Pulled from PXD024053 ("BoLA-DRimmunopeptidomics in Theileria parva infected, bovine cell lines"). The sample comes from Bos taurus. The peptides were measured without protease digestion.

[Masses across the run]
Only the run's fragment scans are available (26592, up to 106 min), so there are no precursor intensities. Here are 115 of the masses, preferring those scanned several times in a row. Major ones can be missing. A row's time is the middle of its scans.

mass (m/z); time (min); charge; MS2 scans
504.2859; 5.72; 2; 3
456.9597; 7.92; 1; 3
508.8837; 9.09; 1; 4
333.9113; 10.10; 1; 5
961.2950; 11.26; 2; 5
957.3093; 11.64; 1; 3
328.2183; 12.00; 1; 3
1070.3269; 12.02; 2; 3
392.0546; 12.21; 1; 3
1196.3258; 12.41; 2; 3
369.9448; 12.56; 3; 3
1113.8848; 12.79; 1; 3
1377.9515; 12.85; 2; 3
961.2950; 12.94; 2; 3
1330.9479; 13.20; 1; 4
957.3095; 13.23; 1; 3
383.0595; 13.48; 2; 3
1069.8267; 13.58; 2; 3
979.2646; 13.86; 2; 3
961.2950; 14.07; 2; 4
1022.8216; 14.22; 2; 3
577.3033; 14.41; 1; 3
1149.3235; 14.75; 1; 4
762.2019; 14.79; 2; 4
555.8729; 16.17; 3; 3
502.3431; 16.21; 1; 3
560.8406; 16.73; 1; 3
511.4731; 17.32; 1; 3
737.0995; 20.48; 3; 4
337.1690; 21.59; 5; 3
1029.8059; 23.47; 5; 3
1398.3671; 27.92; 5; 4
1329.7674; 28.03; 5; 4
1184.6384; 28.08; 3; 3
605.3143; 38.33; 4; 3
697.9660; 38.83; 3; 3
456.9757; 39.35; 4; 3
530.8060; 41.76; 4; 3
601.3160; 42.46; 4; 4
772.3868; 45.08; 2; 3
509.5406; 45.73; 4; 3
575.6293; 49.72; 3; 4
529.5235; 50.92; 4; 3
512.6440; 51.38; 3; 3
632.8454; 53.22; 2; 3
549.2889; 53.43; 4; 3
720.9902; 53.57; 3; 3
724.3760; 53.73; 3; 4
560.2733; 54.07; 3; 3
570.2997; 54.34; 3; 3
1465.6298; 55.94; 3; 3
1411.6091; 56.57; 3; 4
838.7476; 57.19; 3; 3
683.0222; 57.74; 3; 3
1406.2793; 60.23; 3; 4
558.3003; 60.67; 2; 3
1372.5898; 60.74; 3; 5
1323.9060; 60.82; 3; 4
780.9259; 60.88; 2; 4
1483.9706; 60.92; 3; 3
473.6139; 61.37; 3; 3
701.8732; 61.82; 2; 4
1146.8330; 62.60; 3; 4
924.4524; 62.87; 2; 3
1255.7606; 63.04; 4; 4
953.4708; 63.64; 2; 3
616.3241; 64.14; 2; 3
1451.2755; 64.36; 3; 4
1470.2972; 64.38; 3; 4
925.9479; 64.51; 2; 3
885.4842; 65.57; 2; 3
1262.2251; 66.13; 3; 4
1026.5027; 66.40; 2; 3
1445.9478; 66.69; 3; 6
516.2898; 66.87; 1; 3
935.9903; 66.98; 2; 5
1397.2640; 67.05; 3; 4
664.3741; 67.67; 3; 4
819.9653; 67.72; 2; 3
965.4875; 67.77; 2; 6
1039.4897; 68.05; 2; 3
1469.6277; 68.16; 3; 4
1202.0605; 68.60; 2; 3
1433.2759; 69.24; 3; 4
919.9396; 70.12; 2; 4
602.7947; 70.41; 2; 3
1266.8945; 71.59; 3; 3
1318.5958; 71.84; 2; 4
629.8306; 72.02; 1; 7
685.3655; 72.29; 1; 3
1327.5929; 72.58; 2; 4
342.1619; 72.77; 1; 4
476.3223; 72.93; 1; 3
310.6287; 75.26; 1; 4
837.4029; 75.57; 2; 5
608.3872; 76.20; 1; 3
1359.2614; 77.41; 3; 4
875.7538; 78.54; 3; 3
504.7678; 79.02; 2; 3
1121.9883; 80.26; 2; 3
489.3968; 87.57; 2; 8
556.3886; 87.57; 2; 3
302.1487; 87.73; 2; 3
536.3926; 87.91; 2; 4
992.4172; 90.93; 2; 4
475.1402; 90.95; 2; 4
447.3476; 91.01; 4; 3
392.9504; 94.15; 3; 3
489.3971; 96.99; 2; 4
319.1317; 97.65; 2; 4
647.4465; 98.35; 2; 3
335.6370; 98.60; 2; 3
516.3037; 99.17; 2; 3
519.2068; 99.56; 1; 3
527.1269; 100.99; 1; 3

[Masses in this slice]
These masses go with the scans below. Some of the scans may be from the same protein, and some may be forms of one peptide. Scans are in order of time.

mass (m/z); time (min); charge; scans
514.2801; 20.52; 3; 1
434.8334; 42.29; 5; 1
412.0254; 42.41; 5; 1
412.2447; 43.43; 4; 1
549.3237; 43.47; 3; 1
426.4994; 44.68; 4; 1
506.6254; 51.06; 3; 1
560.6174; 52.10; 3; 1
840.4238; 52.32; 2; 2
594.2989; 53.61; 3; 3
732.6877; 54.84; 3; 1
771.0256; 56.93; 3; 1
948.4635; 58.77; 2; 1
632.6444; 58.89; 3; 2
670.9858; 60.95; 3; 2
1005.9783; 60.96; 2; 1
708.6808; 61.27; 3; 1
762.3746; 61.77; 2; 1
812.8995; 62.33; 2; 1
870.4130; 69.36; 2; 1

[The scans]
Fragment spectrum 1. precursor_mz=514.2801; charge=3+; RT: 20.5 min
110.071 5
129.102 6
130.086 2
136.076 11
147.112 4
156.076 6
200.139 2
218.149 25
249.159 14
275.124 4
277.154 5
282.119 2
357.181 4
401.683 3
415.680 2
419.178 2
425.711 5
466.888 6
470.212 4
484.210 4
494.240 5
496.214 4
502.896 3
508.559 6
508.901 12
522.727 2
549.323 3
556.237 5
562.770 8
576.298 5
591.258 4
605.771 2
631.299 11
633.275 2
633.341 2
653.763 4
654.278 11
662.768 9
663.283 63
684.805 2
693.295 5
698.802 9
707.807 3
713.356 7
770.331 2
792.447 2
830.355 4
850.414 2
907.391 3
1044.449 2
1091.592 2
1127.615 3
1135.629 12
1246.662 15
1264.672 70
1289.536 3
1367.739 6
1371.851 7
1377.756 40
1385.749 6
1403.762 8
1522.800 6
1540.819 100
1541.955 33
ID: YLESQKKDKKHH [high, 99%]
Fragment ions: 156.08 (y1), 549.32 (y4), 792.45 (y6), 1135.63 (y9), 1264.67 (y10), 1377.76 (y11), 277.15 (b2), 1385.75 (b11), 275.12 (y2-H2O), 1246.66 (y10-H2O), 1367.74 (b11-H2O), 249.16 (a2), 1540.82 (prec), 110.07 (imm. H), 136.08 (imm. Y)

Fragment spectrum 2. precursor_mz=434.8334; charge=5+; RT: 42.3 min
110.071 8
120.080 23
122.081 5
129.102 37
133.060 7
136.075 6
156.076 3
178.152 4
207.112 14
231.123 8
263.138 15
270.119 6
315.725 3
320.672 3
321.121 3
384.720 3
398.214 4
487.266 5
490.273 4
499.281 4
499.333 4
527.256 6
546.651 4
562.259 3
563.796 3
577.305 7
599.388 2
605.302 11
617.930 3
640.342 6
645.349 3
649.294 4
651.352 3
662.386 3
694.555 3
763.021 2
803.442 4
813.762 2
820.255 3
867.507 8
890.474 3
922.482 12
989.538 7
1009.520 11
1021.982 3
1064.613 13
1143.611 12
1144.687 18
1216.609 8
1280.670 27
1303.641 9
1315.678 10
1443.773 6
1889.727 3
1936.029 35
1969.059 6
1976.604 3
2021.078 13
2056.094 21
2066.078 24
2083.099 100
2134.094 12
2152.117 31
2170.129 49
ID: SFREELKHFEVKIEKHN [high, 99%]
Fragment ions: 133.06 (y1), 270.12 (y2), 398.21 (y3), 527.26 (y4), 640.34 (y5), 320.67 (y5(2+)), 384.72 (y6(2+)), 867.51 (y7), 1143.61 (y9), 1280.67 (y10), 1936.03 (y15), 2083.10 (y16), 649.29 (b5), 890.47 (b7), 1303.64 (b10), 563.80 (y9-NH3(2+)), 2066.08 (y16-NH3), 1009.52 (b8-H2O), 207.11 (a2), 2170.13 (prec), 562.26 (internal FREE), 110.07 (imm. H), 120.08 (imm. F)

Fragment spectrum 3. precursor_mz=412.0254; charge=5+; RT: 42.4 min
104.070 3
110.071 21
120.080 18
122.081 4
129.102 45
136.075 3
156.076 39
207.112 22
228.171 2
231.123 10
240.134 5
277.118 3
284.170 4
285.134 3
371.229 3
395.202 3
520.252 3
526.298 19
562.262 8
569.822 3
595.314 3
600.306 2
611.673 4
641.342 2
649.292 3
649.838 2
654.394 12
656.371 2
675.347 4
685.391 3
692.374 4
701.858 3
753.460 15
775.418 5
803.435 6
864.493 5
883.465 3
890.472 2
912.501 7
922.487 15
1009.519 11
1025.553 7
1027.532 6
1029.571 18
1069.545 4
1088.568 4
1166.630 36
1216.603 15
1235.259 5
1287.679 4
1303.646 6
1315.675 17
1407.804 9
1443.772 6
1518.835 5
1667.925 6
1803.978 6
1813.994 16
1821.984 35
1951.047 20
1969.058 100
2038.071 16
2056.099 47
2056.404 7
Relative to scan 2, this peptide measures about 114.04 Da lighter. Shared peaks include scan 2's b5, b7 and b10. Shifted by that mass: scan 2's y2 to 156.08 (y1 here), y3 to 284.17 (y2 here), y5 to 526.30 (y4 here), y7 to 753.46 (y6 here), y9 to 1029.57 (y8 here).
ID: SFREELKHFEVKIEKH [high, 99%]
Fragment ions: 156.08 (y1), 284.17 (y2), 207.11 (y3(2+)), 526.30 (y4), 654.39 (y5), 753.46 (y6), 1029.57 (y8), 1166.63 (y9), 1407.80 (y11), 1821.98 (y14), 1969.06 (y15), 520.25 (b4), 649.29 (b5), 890.47 (b7), 1027.53 (b8), 1303.65 (b10), 701.86 (b11(2+)), 395.20 (y3-H2O), 864.49 (y7-H2O), 1518.84 (y12-H2O), 1803.98 (y14-H2O), 1951.05 (y15-H2O), 1009.52 (b8-H2O), 2056.10 (prec), 228.17 (internal VK), 277.12 (internal FE), 285.13 (internal HF), 371.23 (internal ELK), 562.26 (internal FREE), 110.07 (imm. H), 120.08 (imm. F)

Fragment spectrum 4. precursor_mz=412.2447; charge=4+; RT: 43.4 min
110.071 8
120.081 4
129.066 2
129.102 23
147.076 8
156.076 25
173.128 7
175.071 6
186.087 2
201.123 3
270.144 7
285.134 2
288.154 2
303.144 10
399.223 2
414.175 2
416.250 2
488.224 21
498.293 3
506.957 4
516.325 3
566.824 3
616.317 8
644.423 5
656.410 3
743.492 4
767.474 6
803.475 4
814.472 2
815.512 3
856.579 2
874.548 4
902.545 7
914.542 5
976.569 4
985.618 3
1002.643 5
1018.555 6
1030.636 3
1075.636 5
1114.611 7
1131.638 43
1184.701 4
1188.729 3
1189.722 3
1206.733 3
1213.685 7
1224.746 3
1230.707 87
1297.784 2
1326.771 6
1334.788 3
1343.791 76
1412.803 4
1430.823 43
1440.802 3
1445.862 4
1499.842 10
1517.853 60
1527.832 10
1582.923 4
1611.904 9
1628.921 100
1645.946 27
ID: KSSLVLRFVKGQFH [high, 99%]
Fragment ions: 156.08 (y1), 303.14 (y2), 488.22 (y4), 616.32 (y5), 288.15 (y7(3+)), 1018.56 (y8), 1131.64 (y9), 1230.71 (y10), 1430.82 (y12), 1517.85 (y13), 416.25 (b4), 1030.64 (b9), 285.13 (y2-H2O), 414.18 (y3-NH3), 1114.61 (y9-NH3), 1213.69 (y10-NH3), 1412.80 (y12-H2O), 1499.84 (y13-H2O), 399.22 (b4-NH3), 498.29 (b5-NH3), 767.47 (b7-NH3), 914.54 (b8-NH3), 1002.64 (a9), 1645.95 (prec), 147.08 (internal SS-CO), 173.13 (internal SL-CO), 175.07 (internal SS), 186.09 (internal GQ), 201.12 (internal SL), 516.33 (internal VLRF), 110.07 (imm. H), 120.08 (imm. F)

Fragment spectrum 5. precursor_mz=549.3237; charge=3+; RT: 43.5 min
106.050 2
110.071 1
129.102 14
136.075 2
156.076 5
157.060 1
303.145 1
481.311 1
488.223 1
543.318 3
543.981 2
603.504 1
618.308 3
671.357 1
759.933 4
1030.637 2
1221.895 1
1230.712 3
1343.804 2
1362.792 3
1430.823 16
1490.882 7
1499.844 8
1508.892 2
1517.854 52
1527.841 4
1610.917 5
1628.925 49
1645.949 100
Same neutral mass as scan 4, in a different charge state and at about the same time. The peaks in common include that scan's b9, y1, y2, y4, y10, y12 and y13.
ID: KSSLVLRFVKGQFH [high, 99%]
Fragment ions: 156.08 (y1), 303.15 (y2), 488.22 (y4), 1230.71 (y10), 1430.82 (y12), 1517.85 (y13), 1030.64 (b9), 1343.80 (b12), 1490.88 (b13), 1499.84 (y13-H2O), 543.32 (prec-H2O(3+)), 1645.95 (prec), 110.07 (imm. H)

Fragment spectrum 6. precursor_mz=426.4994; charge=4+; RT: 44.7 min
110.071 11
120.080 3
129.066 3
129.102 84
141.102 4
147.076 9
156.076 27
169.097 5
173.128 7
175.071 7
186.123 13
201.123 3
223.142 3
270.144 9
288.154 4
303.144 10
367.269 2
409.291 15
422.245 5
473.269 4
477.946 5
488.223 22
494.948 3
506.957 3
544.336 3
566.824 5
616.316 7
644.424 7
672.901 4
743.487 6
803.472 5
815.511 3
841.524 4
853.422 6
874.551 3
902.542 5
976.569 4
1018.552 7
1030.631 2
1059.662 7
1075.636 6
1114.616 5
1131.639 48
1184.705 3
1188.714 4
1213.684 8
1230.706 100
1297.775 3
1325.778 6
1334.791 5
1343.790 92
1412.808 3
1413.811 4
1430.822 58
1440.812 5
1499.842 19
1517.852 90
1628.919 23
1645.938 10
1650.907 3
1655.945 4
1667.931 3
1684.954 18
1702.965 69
Compared with scan 4, the neutral mass is about 57.02 Da heavier. Recurring here: scan 4's y4, y5, y7(3+), y8, y9, y10, y12 and y13. Shifted by that mass: that scan's b4 to 473.27 (b5 here).
ID: GKSSLVLRFVKGQFH [high, 99%]
Fragment ions: 156.08 (y1), 303.14 (y2), 488.22 (y4), 616.32 (y5), 288.15 (y7(3+)), 1018.55 (y8), 1131.64 (y9), 1230.71 (y10), 1343.79 (y11), 1430.82 (y12), 1517.85 (y13), 1645.94 (y14), 186.12 (b2), 473.27 (b5), 841.52 (b8), 544.34 (b10(2+)), 1114.62 (y9-NH3), 1213.68 (y10-NH3), 1412.81 (y12-H2O), 1499.84 (y13-H2O), 1628.92 (y14-NH3), 169.10 (b2-NH3), 422.25 (prec-NH3(4+)), 1702.97 (prec), 147.08 (internal SS-CO), 173.13 (internal SL-CO), 175.07 (internal SS), 201.12 (internal SL), 110.07 (imm. H), 120.08 (imm. F), 1413.81 (y12-H2O+i)

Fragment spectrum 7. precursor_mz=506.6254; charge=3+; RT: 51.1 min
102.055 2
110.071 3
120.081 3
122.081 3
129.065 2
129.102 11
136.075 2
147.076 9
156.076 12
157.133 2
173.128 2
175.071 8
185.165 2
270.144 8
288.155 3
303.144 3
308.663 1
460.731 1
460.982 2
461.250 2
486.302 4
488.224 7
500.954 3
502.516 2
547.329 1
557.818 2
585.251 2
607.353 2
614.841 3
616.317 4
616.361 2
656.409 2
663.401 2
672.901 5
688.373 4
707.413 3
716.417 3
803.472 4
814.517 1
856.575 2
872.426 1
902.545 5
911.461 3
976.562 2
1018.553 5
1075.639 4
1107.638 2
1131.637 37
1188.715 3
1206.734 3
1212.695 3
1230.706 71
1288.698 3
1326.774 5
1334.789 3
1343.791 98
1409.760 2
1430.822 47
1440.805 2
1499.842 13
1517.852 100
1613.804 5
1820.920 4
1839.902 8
Compared with scan 5, this peptide measures about 128.09 Da lighter. Recurring here: that scan's y1, y2, y4, y10 and y12. Shifted by that mass: that scan's b9 to 902.55 (b8 here).
ID: SSLVLRFVKGQFH [high, 99%]
Fragment ions: 156.08 (y1), 303.14 (y2), 488.22 (y4), 616.32 (y5), 308.66 (y5(2+)), 1018.55 (y8), 1131.64 (y9), 1230.71 (y10), 1343.79 (y11), 1430.82 (y12), 175.07 (b2), 288.16 (b3), 656.41 (b6), 803.47 (b7), 902.55 (b8), 1326.77 (y11-NH3), 270.14 (b3-H2O), 147.08 (a2), 1517.85 (prec), 461.25 (internal KGQF), 110.07 (imm. H), 120.08 (imm. F)

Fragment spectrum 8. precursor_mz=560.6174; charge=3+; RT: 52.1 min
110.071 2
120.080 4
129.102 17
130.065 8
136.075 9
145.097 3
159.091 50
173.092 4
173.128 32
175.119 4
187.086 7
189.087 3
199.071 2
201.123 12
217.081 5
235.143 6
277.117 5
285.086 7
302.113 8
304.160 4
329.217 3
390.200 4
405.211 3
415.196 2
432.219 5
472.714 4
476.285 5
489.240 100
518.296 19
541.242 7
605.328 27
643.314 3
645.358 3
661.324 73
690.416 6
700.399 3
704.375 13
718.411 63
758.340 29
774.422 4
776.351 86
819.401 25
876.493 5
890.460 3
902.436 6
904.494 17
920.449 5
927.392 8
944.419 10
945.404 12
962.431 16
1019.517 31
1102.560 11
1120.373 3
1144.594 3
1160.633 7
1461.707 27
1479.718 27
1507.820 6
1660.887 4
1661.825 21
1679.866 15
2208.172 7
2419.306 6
ID: TVKFEIWDTAGQER [high, 99%]
Fragment ions: 175.12 (y1), 304.16 (y2), 432.22 (y3), 489.24 (y4), 661.32 (y6), 776.35 (y7), 962.43 (y8), 1479.72 (y12), 201.12 (b2), 329.22 (b3), 476.29 (b4), 605.33 (b5), 718.41 (b6), 904.49 (b7), 1019.52 (b8), 415.20 (y3-NH3), 643.31 (y6-H2O), 758.34 (y7-H2O), 944.42 (y8-H2O), 945.40 (y8-NH3), 472.71 (y8-H2O(2+)), 1461.71 (y12-H2O), 700.40 (b6-H2O), 1102.56 (b9-H2O), 173.13 (a2), 690.42 (a6), 876.49 (a7), 145.10 (internal TA-CO), 173.09 (internal TA), 189.09 (internal DT-CO), 199.07 (internal DT-H2O), 217.08 (internal DT), 277.12 (internal FE), 302.11 (internal WD), 390.20 (internal FEI), 405.21 (internal KFE), 518.30 (internal KFEI), 120.08 (imm. F), 159.09 (imm. W)

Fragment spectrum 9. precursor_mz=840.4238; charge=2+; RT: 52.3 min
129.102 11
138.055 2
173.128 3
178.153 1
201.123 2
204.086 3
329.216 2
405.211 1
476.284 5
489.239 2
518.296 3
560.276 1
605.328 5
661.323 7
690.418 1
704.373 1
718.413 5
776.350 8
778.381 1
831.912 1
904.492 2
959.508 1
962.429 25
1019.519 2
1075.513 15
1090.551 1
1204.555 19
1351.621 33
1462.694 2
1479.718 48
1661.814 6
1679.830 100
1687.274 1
Same neutral mass as scan 8, at another charge and at about the same time. Recurring here: scan 8's b6, b7, b8, y4, y6, y7, y8 and y12.
ID: TVKFEIWDTAGQER [high, 99%]
Fragment ions: 489.24 (y4), 560.28 (y5), 661.32 (y6), 776.35 (y7), 962.43 (y8), 1075.51 (y9), 1204.56 (y10), 1351.62 (y11), 1479.72 (y12), 201.12 (b2), 329.22 (b3), 476.28 (b4), 605.33 (b5), 718.41 (b6), 904.49 (b7), 1019.52 (b8), 1462.69 (y12-NH3), 173.13 (a2), 690.42 (a6), 831.91 (prec-NH3(2+)), 1679.83 (prec), 405.21 (internal KFE), 518.30 (internal KFEI)

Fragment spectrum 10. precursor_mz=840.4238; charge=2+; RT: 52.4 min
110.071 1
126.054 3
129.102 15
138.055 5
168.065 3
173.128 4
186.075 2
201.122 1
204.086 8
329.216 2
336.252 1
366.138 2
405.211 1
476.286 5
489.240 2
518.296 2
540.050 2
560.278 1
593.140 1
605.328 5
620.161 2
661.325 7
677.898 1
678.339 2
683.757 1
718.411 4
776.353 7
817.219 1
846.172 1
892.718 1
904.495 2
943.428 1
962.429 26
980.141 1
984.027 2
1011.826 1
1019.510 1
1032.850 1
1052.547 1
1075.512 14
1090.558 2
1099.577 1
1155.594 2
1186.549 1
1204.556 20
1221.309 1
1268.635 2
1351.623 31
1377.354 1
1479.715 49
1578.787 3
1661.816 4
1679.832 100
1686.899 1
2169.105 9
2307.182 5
The same precursor as scan 9 and at about the same time. Shared peaks include that scan's y5, y6, y7, y8, y9, y10, y11 and y12.
ID: TVKFEIWDTAGQER [high, 99%]
Fragment ions: 489.24 (y4), 560.28 (y5), 661.33 (y6), 776.35 (y7), 962.43 (y8), 1075.51 (y9), 1204.56 (y10), 1351.62 (y11), 1479.72 (y12), 1578.79 (y13), 201.12 (b2), 329.22 (b3), 476.29 (b4), 605.33 (b5), 718.41 (b6), 904.50 (b7), 1019.51 (b8), 1186.55 (y10-H2O), 173.13 (a2), 1679.83 (prec), 405.21 (internal KFE), 518.30 (internal KFEI)

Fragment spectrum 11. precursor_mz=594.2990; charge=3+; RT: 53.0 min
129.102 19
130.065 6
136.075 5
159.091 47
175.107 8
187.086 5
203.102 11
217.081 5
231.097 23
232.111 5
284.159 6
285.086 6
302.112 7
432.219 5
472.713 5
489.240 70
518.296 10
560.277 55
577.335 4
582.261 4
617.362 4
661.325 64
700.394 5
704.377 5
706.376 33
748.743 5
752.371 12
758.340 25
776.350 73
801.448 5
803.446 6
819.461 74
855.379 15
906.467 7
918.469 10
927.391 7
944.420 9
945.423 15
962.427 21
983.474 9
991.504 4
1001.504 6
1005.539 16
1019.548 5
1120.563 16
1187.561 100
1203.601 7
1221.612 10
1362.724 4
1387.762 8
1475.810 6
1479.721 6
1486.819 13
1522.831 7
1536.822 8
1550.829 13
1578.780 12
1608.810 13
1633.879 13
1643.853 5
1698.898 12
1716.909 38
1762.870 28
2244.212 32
Against scan 9, the neutral mass is about 101.04 Da heavier. The peaks in common include that scan's y4, y5, y6, y7, y8 and y12. Moved by the same mass: that scan's b4 to 577.34 (b5 here), b5 to 706.38 (b6 here), b6 to 819.46 (b7 here), b7 to 1005.54 (b8 here), b8 to 1120.56 (b9 here).
ID: TTVKFEIWDTAGQER [high, 99%]
Fragment ions: 432.22 (y3), 489.24 (y4), 560.28 (y5), 661.33 (y6), 776.35 (y7), 962.43 (y8), 1479.72 (y12), 1578.78 (y13), 203.10 (b2), 577.34 (b5), 706.38 (b6), 819.46 (b7), 1005.54 (b8), 1120.56 (b9), 1221.61 (b10), 758.34 (y7-H2O), 944.42 (y8-H2O), 472.71 (y8-H2O(2+)), 284.16 (b3-H2O), 801.45 (b7-H2O), 1203.60 (b10-H2O), 175.11 (a2), 217.08 (internal DT), 302.11 (internal WD), 518.30 (internal KFEI), 159.09 (imm. W)

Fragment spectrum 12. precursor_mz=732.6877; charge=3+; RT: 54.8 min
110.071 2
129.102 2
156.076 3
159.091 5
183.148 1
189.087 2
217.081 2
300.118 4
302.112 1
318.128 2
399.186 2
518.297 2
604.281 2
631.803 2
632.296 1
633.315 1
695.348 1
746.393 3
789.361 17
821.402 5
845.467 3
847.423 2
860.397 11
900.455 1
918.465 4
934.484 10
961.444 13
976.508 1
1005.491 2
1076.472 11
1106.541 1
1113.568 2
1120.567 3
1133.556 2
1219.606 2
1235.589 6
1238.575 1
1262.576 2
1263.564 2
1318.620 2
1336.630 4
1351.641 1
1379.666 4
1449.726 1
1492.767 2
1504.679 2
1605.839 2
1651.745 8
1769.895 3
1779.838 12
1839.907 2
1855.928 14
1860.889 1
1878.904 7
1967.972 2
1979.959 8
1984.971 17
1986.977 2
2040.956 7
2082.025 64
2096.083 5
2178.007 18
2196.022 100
ID: DTTVKFEIWDTAGQERYH [high, 99%]
Fragment ions: 156.08 (y1), 604.28 (y4), 789.36 (y6), 860.40 (y7), 961.44 (y8), 1076.47 (y9), 1504.68 (y12), 1651.75 (y13), 1779.84 (y14), 1878.90 (y15), 1979.96 (y16), 217.08 (b2), 318.13 (b3), 821.40 (b7), 934.48 (b8), 1120.57 (b9), 1235.59 (b10), 1336.63 (b11), 2040.96 (b17), 300.12 (b3-H2O), 399.19 (b4-H2O), 1318.62 (b11-H2O), 189.09 (a2), 2196.02 (prec), 518.30 (internal KFEI), 110.07 (imm. H), 159.09 (imm. W)

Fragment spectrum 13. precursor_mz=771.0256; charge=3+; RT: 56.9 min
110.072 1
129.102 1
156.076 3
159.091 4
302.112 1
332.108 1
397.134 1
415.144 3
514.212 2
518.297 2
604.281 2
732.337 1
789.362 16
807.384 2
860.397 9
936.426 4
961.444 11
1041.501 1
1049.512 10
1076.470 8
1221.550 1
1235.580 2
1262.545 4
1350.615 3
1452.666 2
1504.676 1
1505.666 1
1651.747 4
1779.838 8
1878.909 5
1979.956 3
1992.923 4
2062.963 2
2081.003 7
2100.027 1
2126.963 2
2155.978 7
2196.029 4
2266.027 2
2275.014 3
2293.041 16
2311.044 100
Compared with scan 12, this peptide measures about 115.01 Da heavier. Recurring here: scan 12's y7, y8, y9, y12, y13, y14, y15 and y16. Moved by the same mass: that scan's b7 to 936.43 (b8 here), b8 to 1049.51 (b9 here), b9 to 1235.58 (b10 here), b10 to 1350.62 (b11 here), b17 to 2155.98 (b18 here).
ID: DDTTVKFEIWDTAGQERYH [high, 99%]
Fragment ions: 156.08 (y1), 604.28 (y4), 732.34 (y5), 789.36 (y6), 860.40 (y7), 961.44 (y8), 1076.47 (y9), 1262.55 (y10), 1504.68 (y12), 1651.75 (y13), 1779.84 (y14), 1878.91 (y15), 1979.96 (y16), 2081.00 (y17), 2196.03 (y18), 332.11 (b3), 807.38 (b7), 936.43 (b8), 1049.51 (b9), 1235.58 (b10), 1350.62 (b11), 1992.92 (b17), 2155.98 (b18), 415.14 (b4-H2O), 514.21 (b5-H2O), 1505.67 (b13-NH3), 2311.04 (prec), 302.11 (internal WD), 518.30 (internal KFEI), 110.07 (imm. H), 159.09 (imm. W)

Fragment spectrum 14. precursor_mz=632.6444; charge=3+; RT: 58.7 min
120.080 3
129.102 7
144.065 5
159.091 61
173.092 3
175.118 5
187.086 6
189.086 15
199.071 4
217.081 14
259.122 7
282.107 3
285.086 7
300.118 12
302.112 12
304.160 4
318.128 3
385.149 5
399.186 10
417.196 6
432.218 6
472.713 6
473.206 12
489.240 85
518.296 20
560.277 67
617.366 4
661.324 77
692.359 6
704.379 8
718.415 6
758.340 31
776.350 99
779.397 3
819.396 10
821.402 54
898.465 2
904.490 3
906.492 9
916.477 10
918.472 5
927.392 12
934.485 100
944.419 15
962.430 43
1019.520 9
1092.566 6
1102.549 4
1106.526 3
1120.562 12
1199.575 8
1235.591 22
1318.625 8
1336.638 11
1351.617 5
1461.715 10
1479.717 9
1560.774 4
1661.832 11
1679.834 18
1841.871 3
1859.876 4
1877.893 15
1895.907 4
Relative to scan 11, this peptide measures about 115.04 Da heavier. The peaks in common include that scan's y3, y4, y5, y6, y7, y8 and y12. Moved by the same mass: scan 11's b5 to 692.36 (b6 here), b6 to 821.40 (b7 here), b7 to 934.49 (b8 here), b8 to 1120.56 (b9 here), b9 to 1235.59 (b10 here).
ID: DTTVKFEIWDTAGQER [high, 99%]
Fragment ions: 175.12 (y1), 304.16 (y2), 432.22 (y3), 489.24 (y4), 560.28 (y5), 661.32 (y6), 776.35 (y7), 962.43 (y8), 1351.62 (y11), 1479.72 (y12), 1679.83 (y14), 217.08 (b2), 318.13 (b3), 417.20 (b4), 692.36 (b6), 821.40 (b7), 934.49 (b8), 1120.56 (b9), 1235.59 (b10), 1336.64 (b11), 758.34 (y7-H2O), 944.42 (y8-H2O), 472.71 (y8-H2O(2+)), 473.21 (y8-NH3(2+)), 1461.72 (y12-H2O), 1560.77 (y13-H2O), 1661.83 (y14-H2O), 199.07 (b2-H2O), 300.12 (b3-H2O), 399.19 (b4-H2O), 916.48 (b8-H2O), 1102.55 (b9-H2O), 1318.63 (b11-H2O), 189.09 (a2), 906.49 (a8), 1092.57 (a9), 1895.91 (prec), 173.09 (internal TA), 302.11 (internal WD), 518.30 (internal KFEI), 120.08 (imm. F), 159.09 (imm. W)

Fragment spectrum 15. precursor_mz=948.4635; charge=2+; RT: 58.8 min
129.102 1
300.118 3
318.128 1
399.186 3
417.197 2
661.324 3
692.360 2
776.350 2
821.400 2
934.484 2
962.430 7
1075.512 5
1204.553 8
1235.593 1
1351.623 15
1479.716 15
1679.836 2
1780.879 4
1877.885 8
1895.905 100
Same neutral mass as scan 14, in a different charge state and at about the same time. The peaks in common include scan 14's b8, b10, y6, y7, y8, y11, y12 and y14.
ID: DTTVKFEIWDTAGQER [high, 99%]
Fragment ions: 661.32 (y6), 776.35 (y7), 962.43 (y8), 1075.51 (y9), 1204.55 (y10), 1351.62 (y11), 1479.72 (y12), 1679.84 (y14), 1780.88 (y15), 318.13 (b3), 417.20 (b4), 692.36 (b6), 821.40 (b7), 934.48 (b8), 1235.59 (b10), 300.12 (b3-H2O), 399.19 (b4-H2O), 1895.91 (prec)

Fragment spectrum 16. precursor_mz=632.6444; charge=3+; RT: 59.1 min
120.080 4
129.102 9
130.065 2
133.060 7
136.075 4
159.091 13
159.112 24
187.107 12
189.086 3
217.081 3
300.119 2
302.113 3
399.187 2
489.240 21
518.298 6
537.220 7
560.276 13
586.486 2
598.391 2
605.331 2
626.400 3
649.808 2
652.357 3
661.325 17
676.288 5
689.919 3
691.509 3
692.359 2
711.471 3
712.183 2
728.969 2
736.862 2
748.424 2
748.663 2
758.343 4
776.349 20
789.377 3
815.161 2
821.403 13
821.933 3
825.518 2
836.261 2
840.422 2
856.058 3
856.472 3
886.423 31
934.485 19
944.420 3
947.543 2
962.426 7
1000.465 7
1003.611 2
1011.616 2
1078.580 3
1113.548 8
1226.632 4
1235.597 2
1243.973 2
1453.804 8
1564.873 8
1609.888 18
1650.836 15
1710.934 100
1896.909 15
Same precursor as scan 14 and at about the same time. Recurring here: scan 14's b7, b8, b10, y4, y5, y6, y7 and y8.
ID: DTTVKFEIWDTAGQER [high, 99%]
Fragment ions: 489.24 (y4), 560.28 (y5), 661.33 (y6), 776.35 (y7), 962.43 (y8), 840.42 (y14(2+)), 217.08 (b2), 692.36 (b6), 821.40 (b7), 934.49 (b8), 1235.60 (b10), 758.34 (y7-H2O), 944.42 (y8-H2O), 300.12 (b3-H2O), 399.19 (b4-H2O), 189.09 (a2), 518.30 (internal KFEI), 120.08 (imm. F), 159.09 (imm. W)
Another precursor seems to contribute: SVTGVVKILNPLDREEQ/3 at m/z 633.02, with 187.11 (b2), 676.29 (y5), 789.38 (y6), 886.42 (y7), 1000.47 (y8), 1011.62 (b10), 1113.55 (y9), 1226.63 (y10), 1453.80 (y12), 1609.89 (y14), 1710.93 (y15)

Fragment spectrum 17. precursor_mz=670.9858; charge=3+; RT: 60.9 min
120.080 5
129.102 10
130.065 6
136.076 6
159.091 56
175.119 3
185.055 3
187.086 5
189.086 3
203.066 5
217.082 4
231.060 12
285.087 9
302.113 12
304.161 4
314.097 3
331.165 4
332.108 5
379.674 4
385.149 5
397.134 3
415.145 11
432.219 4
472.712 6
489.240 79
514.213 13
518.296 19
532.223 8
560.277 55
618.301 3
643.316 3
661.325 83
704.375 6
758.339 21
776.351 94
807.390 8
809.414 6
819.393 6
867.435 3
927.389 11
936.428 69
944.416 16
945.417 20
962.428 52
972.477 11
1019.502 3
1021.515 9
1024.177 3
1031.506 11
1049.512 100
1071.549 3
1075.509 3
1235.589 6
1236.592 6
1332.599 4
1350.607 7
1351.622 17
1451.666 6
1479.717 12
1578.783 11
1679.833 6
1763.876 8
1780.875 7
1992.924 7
Relative to scan 15, this peptide measures about 115.02 Da heavier. Shared peaks include scan 15's y6, y7, y8, y9, y11, y12, y14 and y15. Shifted by that mass: scan 15's b4 to 532.22 (b5 here), b6 to 807.39 (b7 here), b7 to 936.43 (b8 here), b8 to 1049.51 (b9 here), b10 to 1350.61 (b11 here).
ID: DDTTVKFEIWDTAGQER [high, 99%]
Fragment ions: 175.12 (y1), 304.16 (y2), 432.22 (y3), 489.24 (y4), 560.28 (y5), 661.33 (y6), 331.17 (y6(2+)), 776.35 (y7), 962.43 (y8), 1075.51 (y9), 1351.62 (y11), 1479.72 (y12), 1578.78 (y13), 1679.83 (y14), 1780.88 (y15), 231.06 (b2), 332.11 (b3), 532.22 (b5), 807.39 (b7), 936.43 (b8), 1049.51 (b9), 1235.59 (b10), 618.30 (b10(2+)), 1350.61 (b11), 1451.67 (b12), 643.32 (y6-H2O), 758.34 (y7-H2O), 379.67 (y7-H2O(2+)), 944.42 (y8-H2O), 472.71 (y8-H2O(2+)), 314.10 (b3-H2O), 415.15 (b4-H2O), 514.21 (b5-H2O), 1031.51 (b9-H2O), 1332.60 (b11-H2O), 203.07 (a2), 1021.52 (a9), 189.09 (internal DT-CO), 217.08 (internal DT), 302.11 (internal WD), 518.30 (internal KFEI), 120.08 (imm. F), 159.09 (imm. W), 1236.59 (b10+i)

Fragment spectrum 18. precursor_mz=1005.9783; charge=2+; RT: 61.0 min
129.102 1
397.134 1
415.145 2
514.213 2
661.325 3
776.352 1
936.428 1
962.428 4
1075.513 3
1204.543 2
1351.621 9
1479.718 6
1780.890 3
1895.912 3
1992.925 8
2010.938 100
Same neutral mass as scan 17, in a different charge state and at about the same time. Recurring here: that scan's b8, y6, y7, y8, y9, y11, y12 and y15.
ID: DDTTVKFEIWDTAGQER [high, 99%]
Fragment ions: 661.33 (y6), 776.35 (y7), 962.43 (y8), 1075.51 (y9), 1351.62 (y11), 1479.72 (y12), 1780.89 (y15), 1895.91 (y16), 936.43 (b8), 415.15 (b4-H2O), 514.21 (b5-H2O), 2010.94 (prec)

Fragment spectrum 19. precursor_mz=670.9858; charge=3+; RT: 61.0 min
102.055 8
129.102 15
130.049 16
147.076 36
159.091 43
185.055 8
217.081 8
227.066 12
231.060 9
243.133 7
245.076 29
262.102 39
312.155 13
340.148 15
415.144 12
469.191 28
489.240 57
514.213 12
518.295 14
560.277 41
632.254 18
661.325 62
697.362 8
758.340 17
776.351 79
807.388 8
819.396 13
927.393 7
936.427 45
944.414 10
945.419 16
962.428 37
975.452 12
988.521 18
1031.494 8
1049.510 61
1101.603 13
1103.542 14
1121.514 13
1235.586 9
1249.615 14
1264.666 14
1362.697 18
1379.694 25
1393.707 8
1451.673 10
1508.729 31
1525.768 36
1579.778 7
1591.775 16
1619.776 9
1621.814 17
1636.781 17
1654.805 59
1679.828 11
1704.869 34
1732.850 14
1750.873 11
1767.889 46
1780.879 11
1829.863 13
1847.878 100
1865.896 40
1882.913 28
The same precursor as scan 17 and at about the same time. The peaks in common include scan 17's b12, y4, y5, y6, y7, y8, y14 and y15.
ID: DDTTVKFEIWDTAGQER [high, 99%]
Fragment ions: 489.24 (y4), 560.28 (y5), 661.33 (y6), 776.35 (y7), 962.43 (y8), 1679.83 (y14), 1780.88 (y15), 231.06 (b2), 807.39 (b7), 936.43 (b8), 1049.51 (b9), 1235.59 (b10), 1451.67 (b12), 758.34 (y7-H2O), 944.41 (y8-H2O), 415.14 (b4-H2O), 514.21 (b5-H2O), 1031.49 (b9-H2O), 518.30 (internal KFEI), 102.06 (imm. E), 159.09 (imm. W)

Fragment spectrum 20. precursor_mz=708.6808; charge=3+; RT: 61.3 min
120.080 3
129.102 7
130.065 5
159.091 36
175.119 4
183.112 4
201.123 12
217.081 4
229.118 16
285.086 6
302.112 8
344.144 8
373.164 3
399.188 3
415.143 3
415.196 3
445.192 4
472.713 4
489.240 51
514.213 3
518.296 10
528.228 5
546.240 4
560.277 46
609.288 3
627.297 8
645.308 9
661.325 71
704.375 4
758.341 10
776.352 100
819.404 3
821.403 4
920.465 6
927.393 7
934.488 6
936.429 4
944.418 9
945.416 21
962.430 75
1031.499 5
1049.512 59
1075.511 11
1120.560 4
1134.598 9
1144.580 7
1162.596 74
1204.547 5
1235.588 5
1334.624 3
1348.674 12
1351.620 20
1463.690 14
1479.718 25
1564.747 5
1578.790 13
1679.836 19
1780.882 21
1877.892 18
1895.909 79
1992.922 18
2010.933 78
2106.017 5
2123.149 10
Compared with scan 18, this peptide measures about 113.08 Da heavier. Shared peaks include that scan's y6, y7, y8, y9, y11, y12, y15 and y16. Shifted by that mass: that scan's b8 to 1049.51 (b9 here).
ID: LDDTTVKFEIWDTAGQER [high, 99%]
Fragment ions: 175.12 (y1), 489.24 (y4), 560.28 (y5), 661.33 (y6), 776.35 (y7), 962.43 (y8), 1075.51 (y9), 1204.55 (y10), 1351.62 (y11), 1479.72 (y12), 1578.79 (y13), 1679.84 (y14), 1780.88 (y15), 1895.91 (y16), 2010.93 (y17), 229.12 (b2), 344.14 (b3), 445.19 (b4), 546.24 (b5), 645.31 (b6), 920.47 (b8), 1049.51 (b9), 1162.60 (b10), 1348.67 (b11), 1463.69 (b12), 1564.75 (b13), 415.20 (y3-NH3), 758.34 (y7-H2O), 944.42 (y8-H2O), 472.71 (y8-H2O(2+)), 1877.89 (y16-H2O), 1992.92 (y17-H2O), 528.23 (b5-H2O), 627.30 (b6-H2O), 1031.50 (b9-H2O), 1144.58 (b10-H2O), 201.12 (a2), 1134.60 (a10), 217.08 (internal DT), 302.11 (internal WD), 518.30 (internal KFEI), 120.08 (imm. F), 159.09 (imm. W)

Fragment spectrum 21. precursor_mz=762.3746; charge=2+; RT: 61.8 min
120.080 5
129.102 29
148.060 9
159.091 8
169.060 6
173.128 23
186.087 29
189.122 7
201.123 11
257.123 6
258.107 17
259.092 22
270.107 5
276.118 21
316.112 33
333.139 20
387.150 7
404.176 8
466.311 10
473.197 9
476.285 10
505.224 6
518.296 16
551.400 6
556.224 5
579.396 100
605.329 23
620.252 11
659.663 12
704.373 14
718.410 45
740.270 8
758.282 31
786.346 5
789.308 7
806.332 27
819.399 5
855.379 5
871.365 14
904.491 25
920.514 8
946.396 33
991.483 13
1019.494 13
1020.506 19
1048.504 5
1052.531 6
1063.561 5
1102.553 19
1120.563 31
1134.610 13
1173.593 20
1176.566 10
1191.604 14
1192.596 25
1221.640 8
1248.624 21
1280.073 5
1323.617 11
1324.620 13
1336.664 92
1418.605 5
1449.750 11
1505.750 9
Compared with scan 8, the neutral mass is about 156.10 Da lighter. Shared peaks include scan 8's b2, b4, b5, b6 and b7. Moved by the same mass: scan 8's y2 to 148.06 (y1 here), y3 to 276.12 (y2 here), y4 to 333.14 (y3 here), y6 to 505.22 (y5 here), y7 to 620.25 (y6 here).
ID: TVKFEIWDTAGQE [high, 99%]
Fragment ions: 148.06 (y1), 276.12 (y2), 333.14 (y3), 404.18 (y4), 505.22 (y5), 620.25 (y6), 806.33 (y7), 1323.62 (y11), 201.12 (b2), 476.29 (b4), 605.33 (b5), 718.41 (b6), 904.49 (b7), 1120.56 (b9), 1191.60 (b10), 1248.62 (b11), 258.11 (y2-H2O), 259.09 (y2-NH3), 316.11 (y3-NH3), 387.15 (y4-NH3), 789.31 (y7-NH3), 1102.55 (b9-H2O), 1173.59 (b10-H2O), 173.13 (a2), 186.09 (internal GQ), 257.12 (internal AGQ), 518.30 (internal KFEI), 120.08 (imm. F), 159.09 (imm. W), 1324.62 (y11+i)
Another precursor seems to contribute: RVPIIPEDVDSDLG/2 at m/z 762.90, with 189.12 (y2), 466.31 (b4), 579.40 (b5), 920.51 (b8), 946.40 (y9), 1134.61 (b10), 1221.64 (b11), 1336.66 (b12), 1449.75 (b13)

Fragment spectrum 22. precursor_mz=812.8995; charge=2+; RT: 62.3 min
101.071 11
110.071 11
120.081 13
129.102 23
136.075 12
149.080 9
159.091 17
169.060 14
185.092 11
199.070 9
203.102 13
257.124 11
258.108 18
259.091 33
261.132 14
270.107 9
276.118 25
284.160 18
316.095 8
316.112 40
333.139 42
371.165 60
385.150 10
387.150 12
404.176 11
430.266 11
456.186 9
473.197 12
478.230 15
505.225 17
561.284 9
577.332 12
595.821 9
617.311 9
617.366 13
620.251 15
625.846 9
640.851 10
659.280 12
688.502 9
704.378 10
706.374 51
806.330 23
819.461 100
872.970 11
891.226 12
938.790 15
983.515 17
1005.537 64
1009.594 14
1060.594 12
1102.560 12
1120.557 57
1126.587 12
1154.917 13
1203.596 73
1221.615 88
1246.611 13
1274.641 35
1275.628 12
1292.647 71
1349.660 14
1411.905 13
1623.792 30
Relative to scan 21, the neutral mass is about 101.05 Da heavier. The peaks in common include scan 21's y2, y3, y4, y5, y6 and y7. Moved by the same mass: that scan's b4 to 577.33 (b5 here), b5 to 706.37 (b6 here), b6 to 819.46 (b7 here), b7 to 1005.54 (b8 here), b9 to 1221.62 (b10 here).
ID: TTVKFEIWDTAGQE [high, 99%]
Fragment ions: 276.12 (y2), 333.14 (y3), 404.18 (y4), 505.23 (y5), 620.25 (y6), 806.33 (y7), 203.10 (b2), 430.27 (b4), 577.33 (b5), 706.37 (b6), 819.46 (b7), 1005.54 (b8), 1120.56 (b9), 1221.62 (b10), 1292.65 (b11), 1349.66 (b12), 258.11 (y2-H2O), 259.09 (y2-NH3), 316.11 (y3-NH3), 387.15 (y4-NH3), 185.09 (b2-H2O), 284.16 (b3-H2O), 1102.56 (b9-H2O), 1203.60 (b10-H2O), 1274.64 (b11-H2O), 1275.63 (b11-NH3), 257.12 (internal AGQ), 101.07 (imm. Q), 120.08 (imm. F), 159.09 (imm. W)

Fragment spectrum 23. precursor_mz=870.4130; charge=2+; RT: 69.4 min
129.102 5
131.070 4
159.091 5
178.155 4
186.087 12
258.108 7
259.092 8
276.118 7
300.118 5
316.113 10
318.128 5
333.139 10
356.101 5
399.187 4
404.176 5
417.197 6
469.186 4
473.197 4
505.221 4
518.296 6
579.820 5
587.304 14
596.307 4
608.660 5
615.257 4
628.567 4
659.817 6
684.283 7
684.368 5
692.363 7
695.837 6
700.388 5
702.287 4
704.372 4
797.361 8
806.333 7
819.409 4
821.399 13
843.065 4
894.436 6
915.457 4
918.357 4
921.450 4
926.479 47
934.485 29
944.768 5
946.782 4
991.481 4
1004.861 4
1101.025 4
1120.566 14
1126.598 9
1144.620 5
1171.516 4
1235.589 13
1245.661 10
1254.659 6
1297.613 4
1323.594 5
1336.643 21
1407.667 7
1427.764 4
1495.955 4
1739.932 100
Against scan 22, the neutral mass is about 115.03 Da heavier. Shared peaks include scan 22's y2, y3, y4, y5 and y7. Shifted by that mass: that scan's b2 to 318.13 (b3 here), b5 to 692.36 (b6 here), b6 to 821.40 (b7 here), b7 to 934.49 (b8 here), b8 to 1120.57 (b9 here).
ID: DTTVKFEIWDTAGQE [high, 99%]
Fragment ions: 276.12 (y2), 333.14 (y3), 404.18 (y4), 505.22 (y5), 806.33 (y7), 318.13 (b3), 417.20 (b4), 692.36 (b6), 821.40 (b7), 934.49 (b8), 1120.57 (b9), 1235.59 (b10), 1336.64 (b11), 1407.67 (b12), 258.11 (y2-H2O), 259.09 (y2-NH3), 316.11 (y3-NH3), 300.12 (b3-H2O), 399.19 (b4-H2O), 659.82 (b11-H2O(2+)), 518.30 (internal KFEI), 159.09 (imm. W)

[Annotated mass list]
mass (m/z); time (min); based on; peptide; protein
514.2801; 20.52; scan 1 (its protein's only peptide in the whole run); YLESQKKDKKHH; NDUFB3 (rests on one peptide)
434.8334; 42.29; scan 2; SFREELKHFEVKIEKHN; LRPAP1
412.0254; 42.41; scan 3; SFREELKHFEVKIEKH; LRPAP1
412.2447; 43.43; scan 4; KSSLVLRFVKGQFH; RAB5C (or a close relative)
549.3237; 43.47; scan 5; KSSLVLRFVKGQFH; RAB5C (or a close relative)
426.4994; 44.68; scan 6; GKSSLVLRFVKGQFH; RAB5C (or a close relative)
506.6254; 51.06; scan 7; SSLVLRFVKGQFH; RAB5C (or a close relative)
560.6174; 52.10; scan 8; TVKFEIWDTAGQER; RAB5C (or a close relative)
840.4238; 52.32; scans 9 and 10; TVKFEIWDTAGQER; RAB5C (or a close relative)
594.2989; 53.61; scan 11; TTVKFEIWDTAGQER; RAB5C (or a close relative)
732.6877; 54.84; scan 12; DTTVKFEIWDTAGQERYH; RAB5C (or a close relative)
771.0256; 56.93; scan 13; DDTTVKFEIWDTAGQERYH; RAB5C (or a close relative)
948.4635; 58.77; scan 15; DTTVKFEIWDTAGQER; RAB5C (or a close relative)
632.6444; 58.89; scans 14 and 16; DTTVKFEIWDTAGQER; RAB5C (or a close relative)
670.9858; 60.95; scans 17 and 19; DDTTVKFEIWDTAGQER; RAB5C (or a close relative)
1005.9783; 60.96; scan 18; DDTTVKFEIWDTAGQER; RAB5C (or a close relative)
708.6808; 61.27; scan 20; LDDTTVKFEIWDTAGQER; RAB5C (or a close relative)
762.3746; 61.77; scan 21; TVKFEIWDTAGQE; RAB5C (or a close relative)
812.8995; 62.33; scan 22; TTVKFEIWDTAGQE; RAB5C (or a close relative)
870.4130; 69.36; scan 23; DTTVKFEIWDTAGQE; RAB5C (or a close relative)

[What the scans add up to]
- Scans 2 and 3: 2 peptides of LDL receptor related protein associated protein 1 (LRPAP1, A0A3Q1MD85). These scans cover residues 286-302 of its 367 residues.
- Scans 4, 5, 6, 7, 8, 9, 10, 11, 12, 13, 14, 15, 16, 17, 18, 19, 20, 21, 22 and 23: 13 peptides of Ras-related protein Rab-5C (RAB5C, Q58DS9). These scans cover residues 33-47 and 65-84 of its 216 residues. Each could also come from a close relative.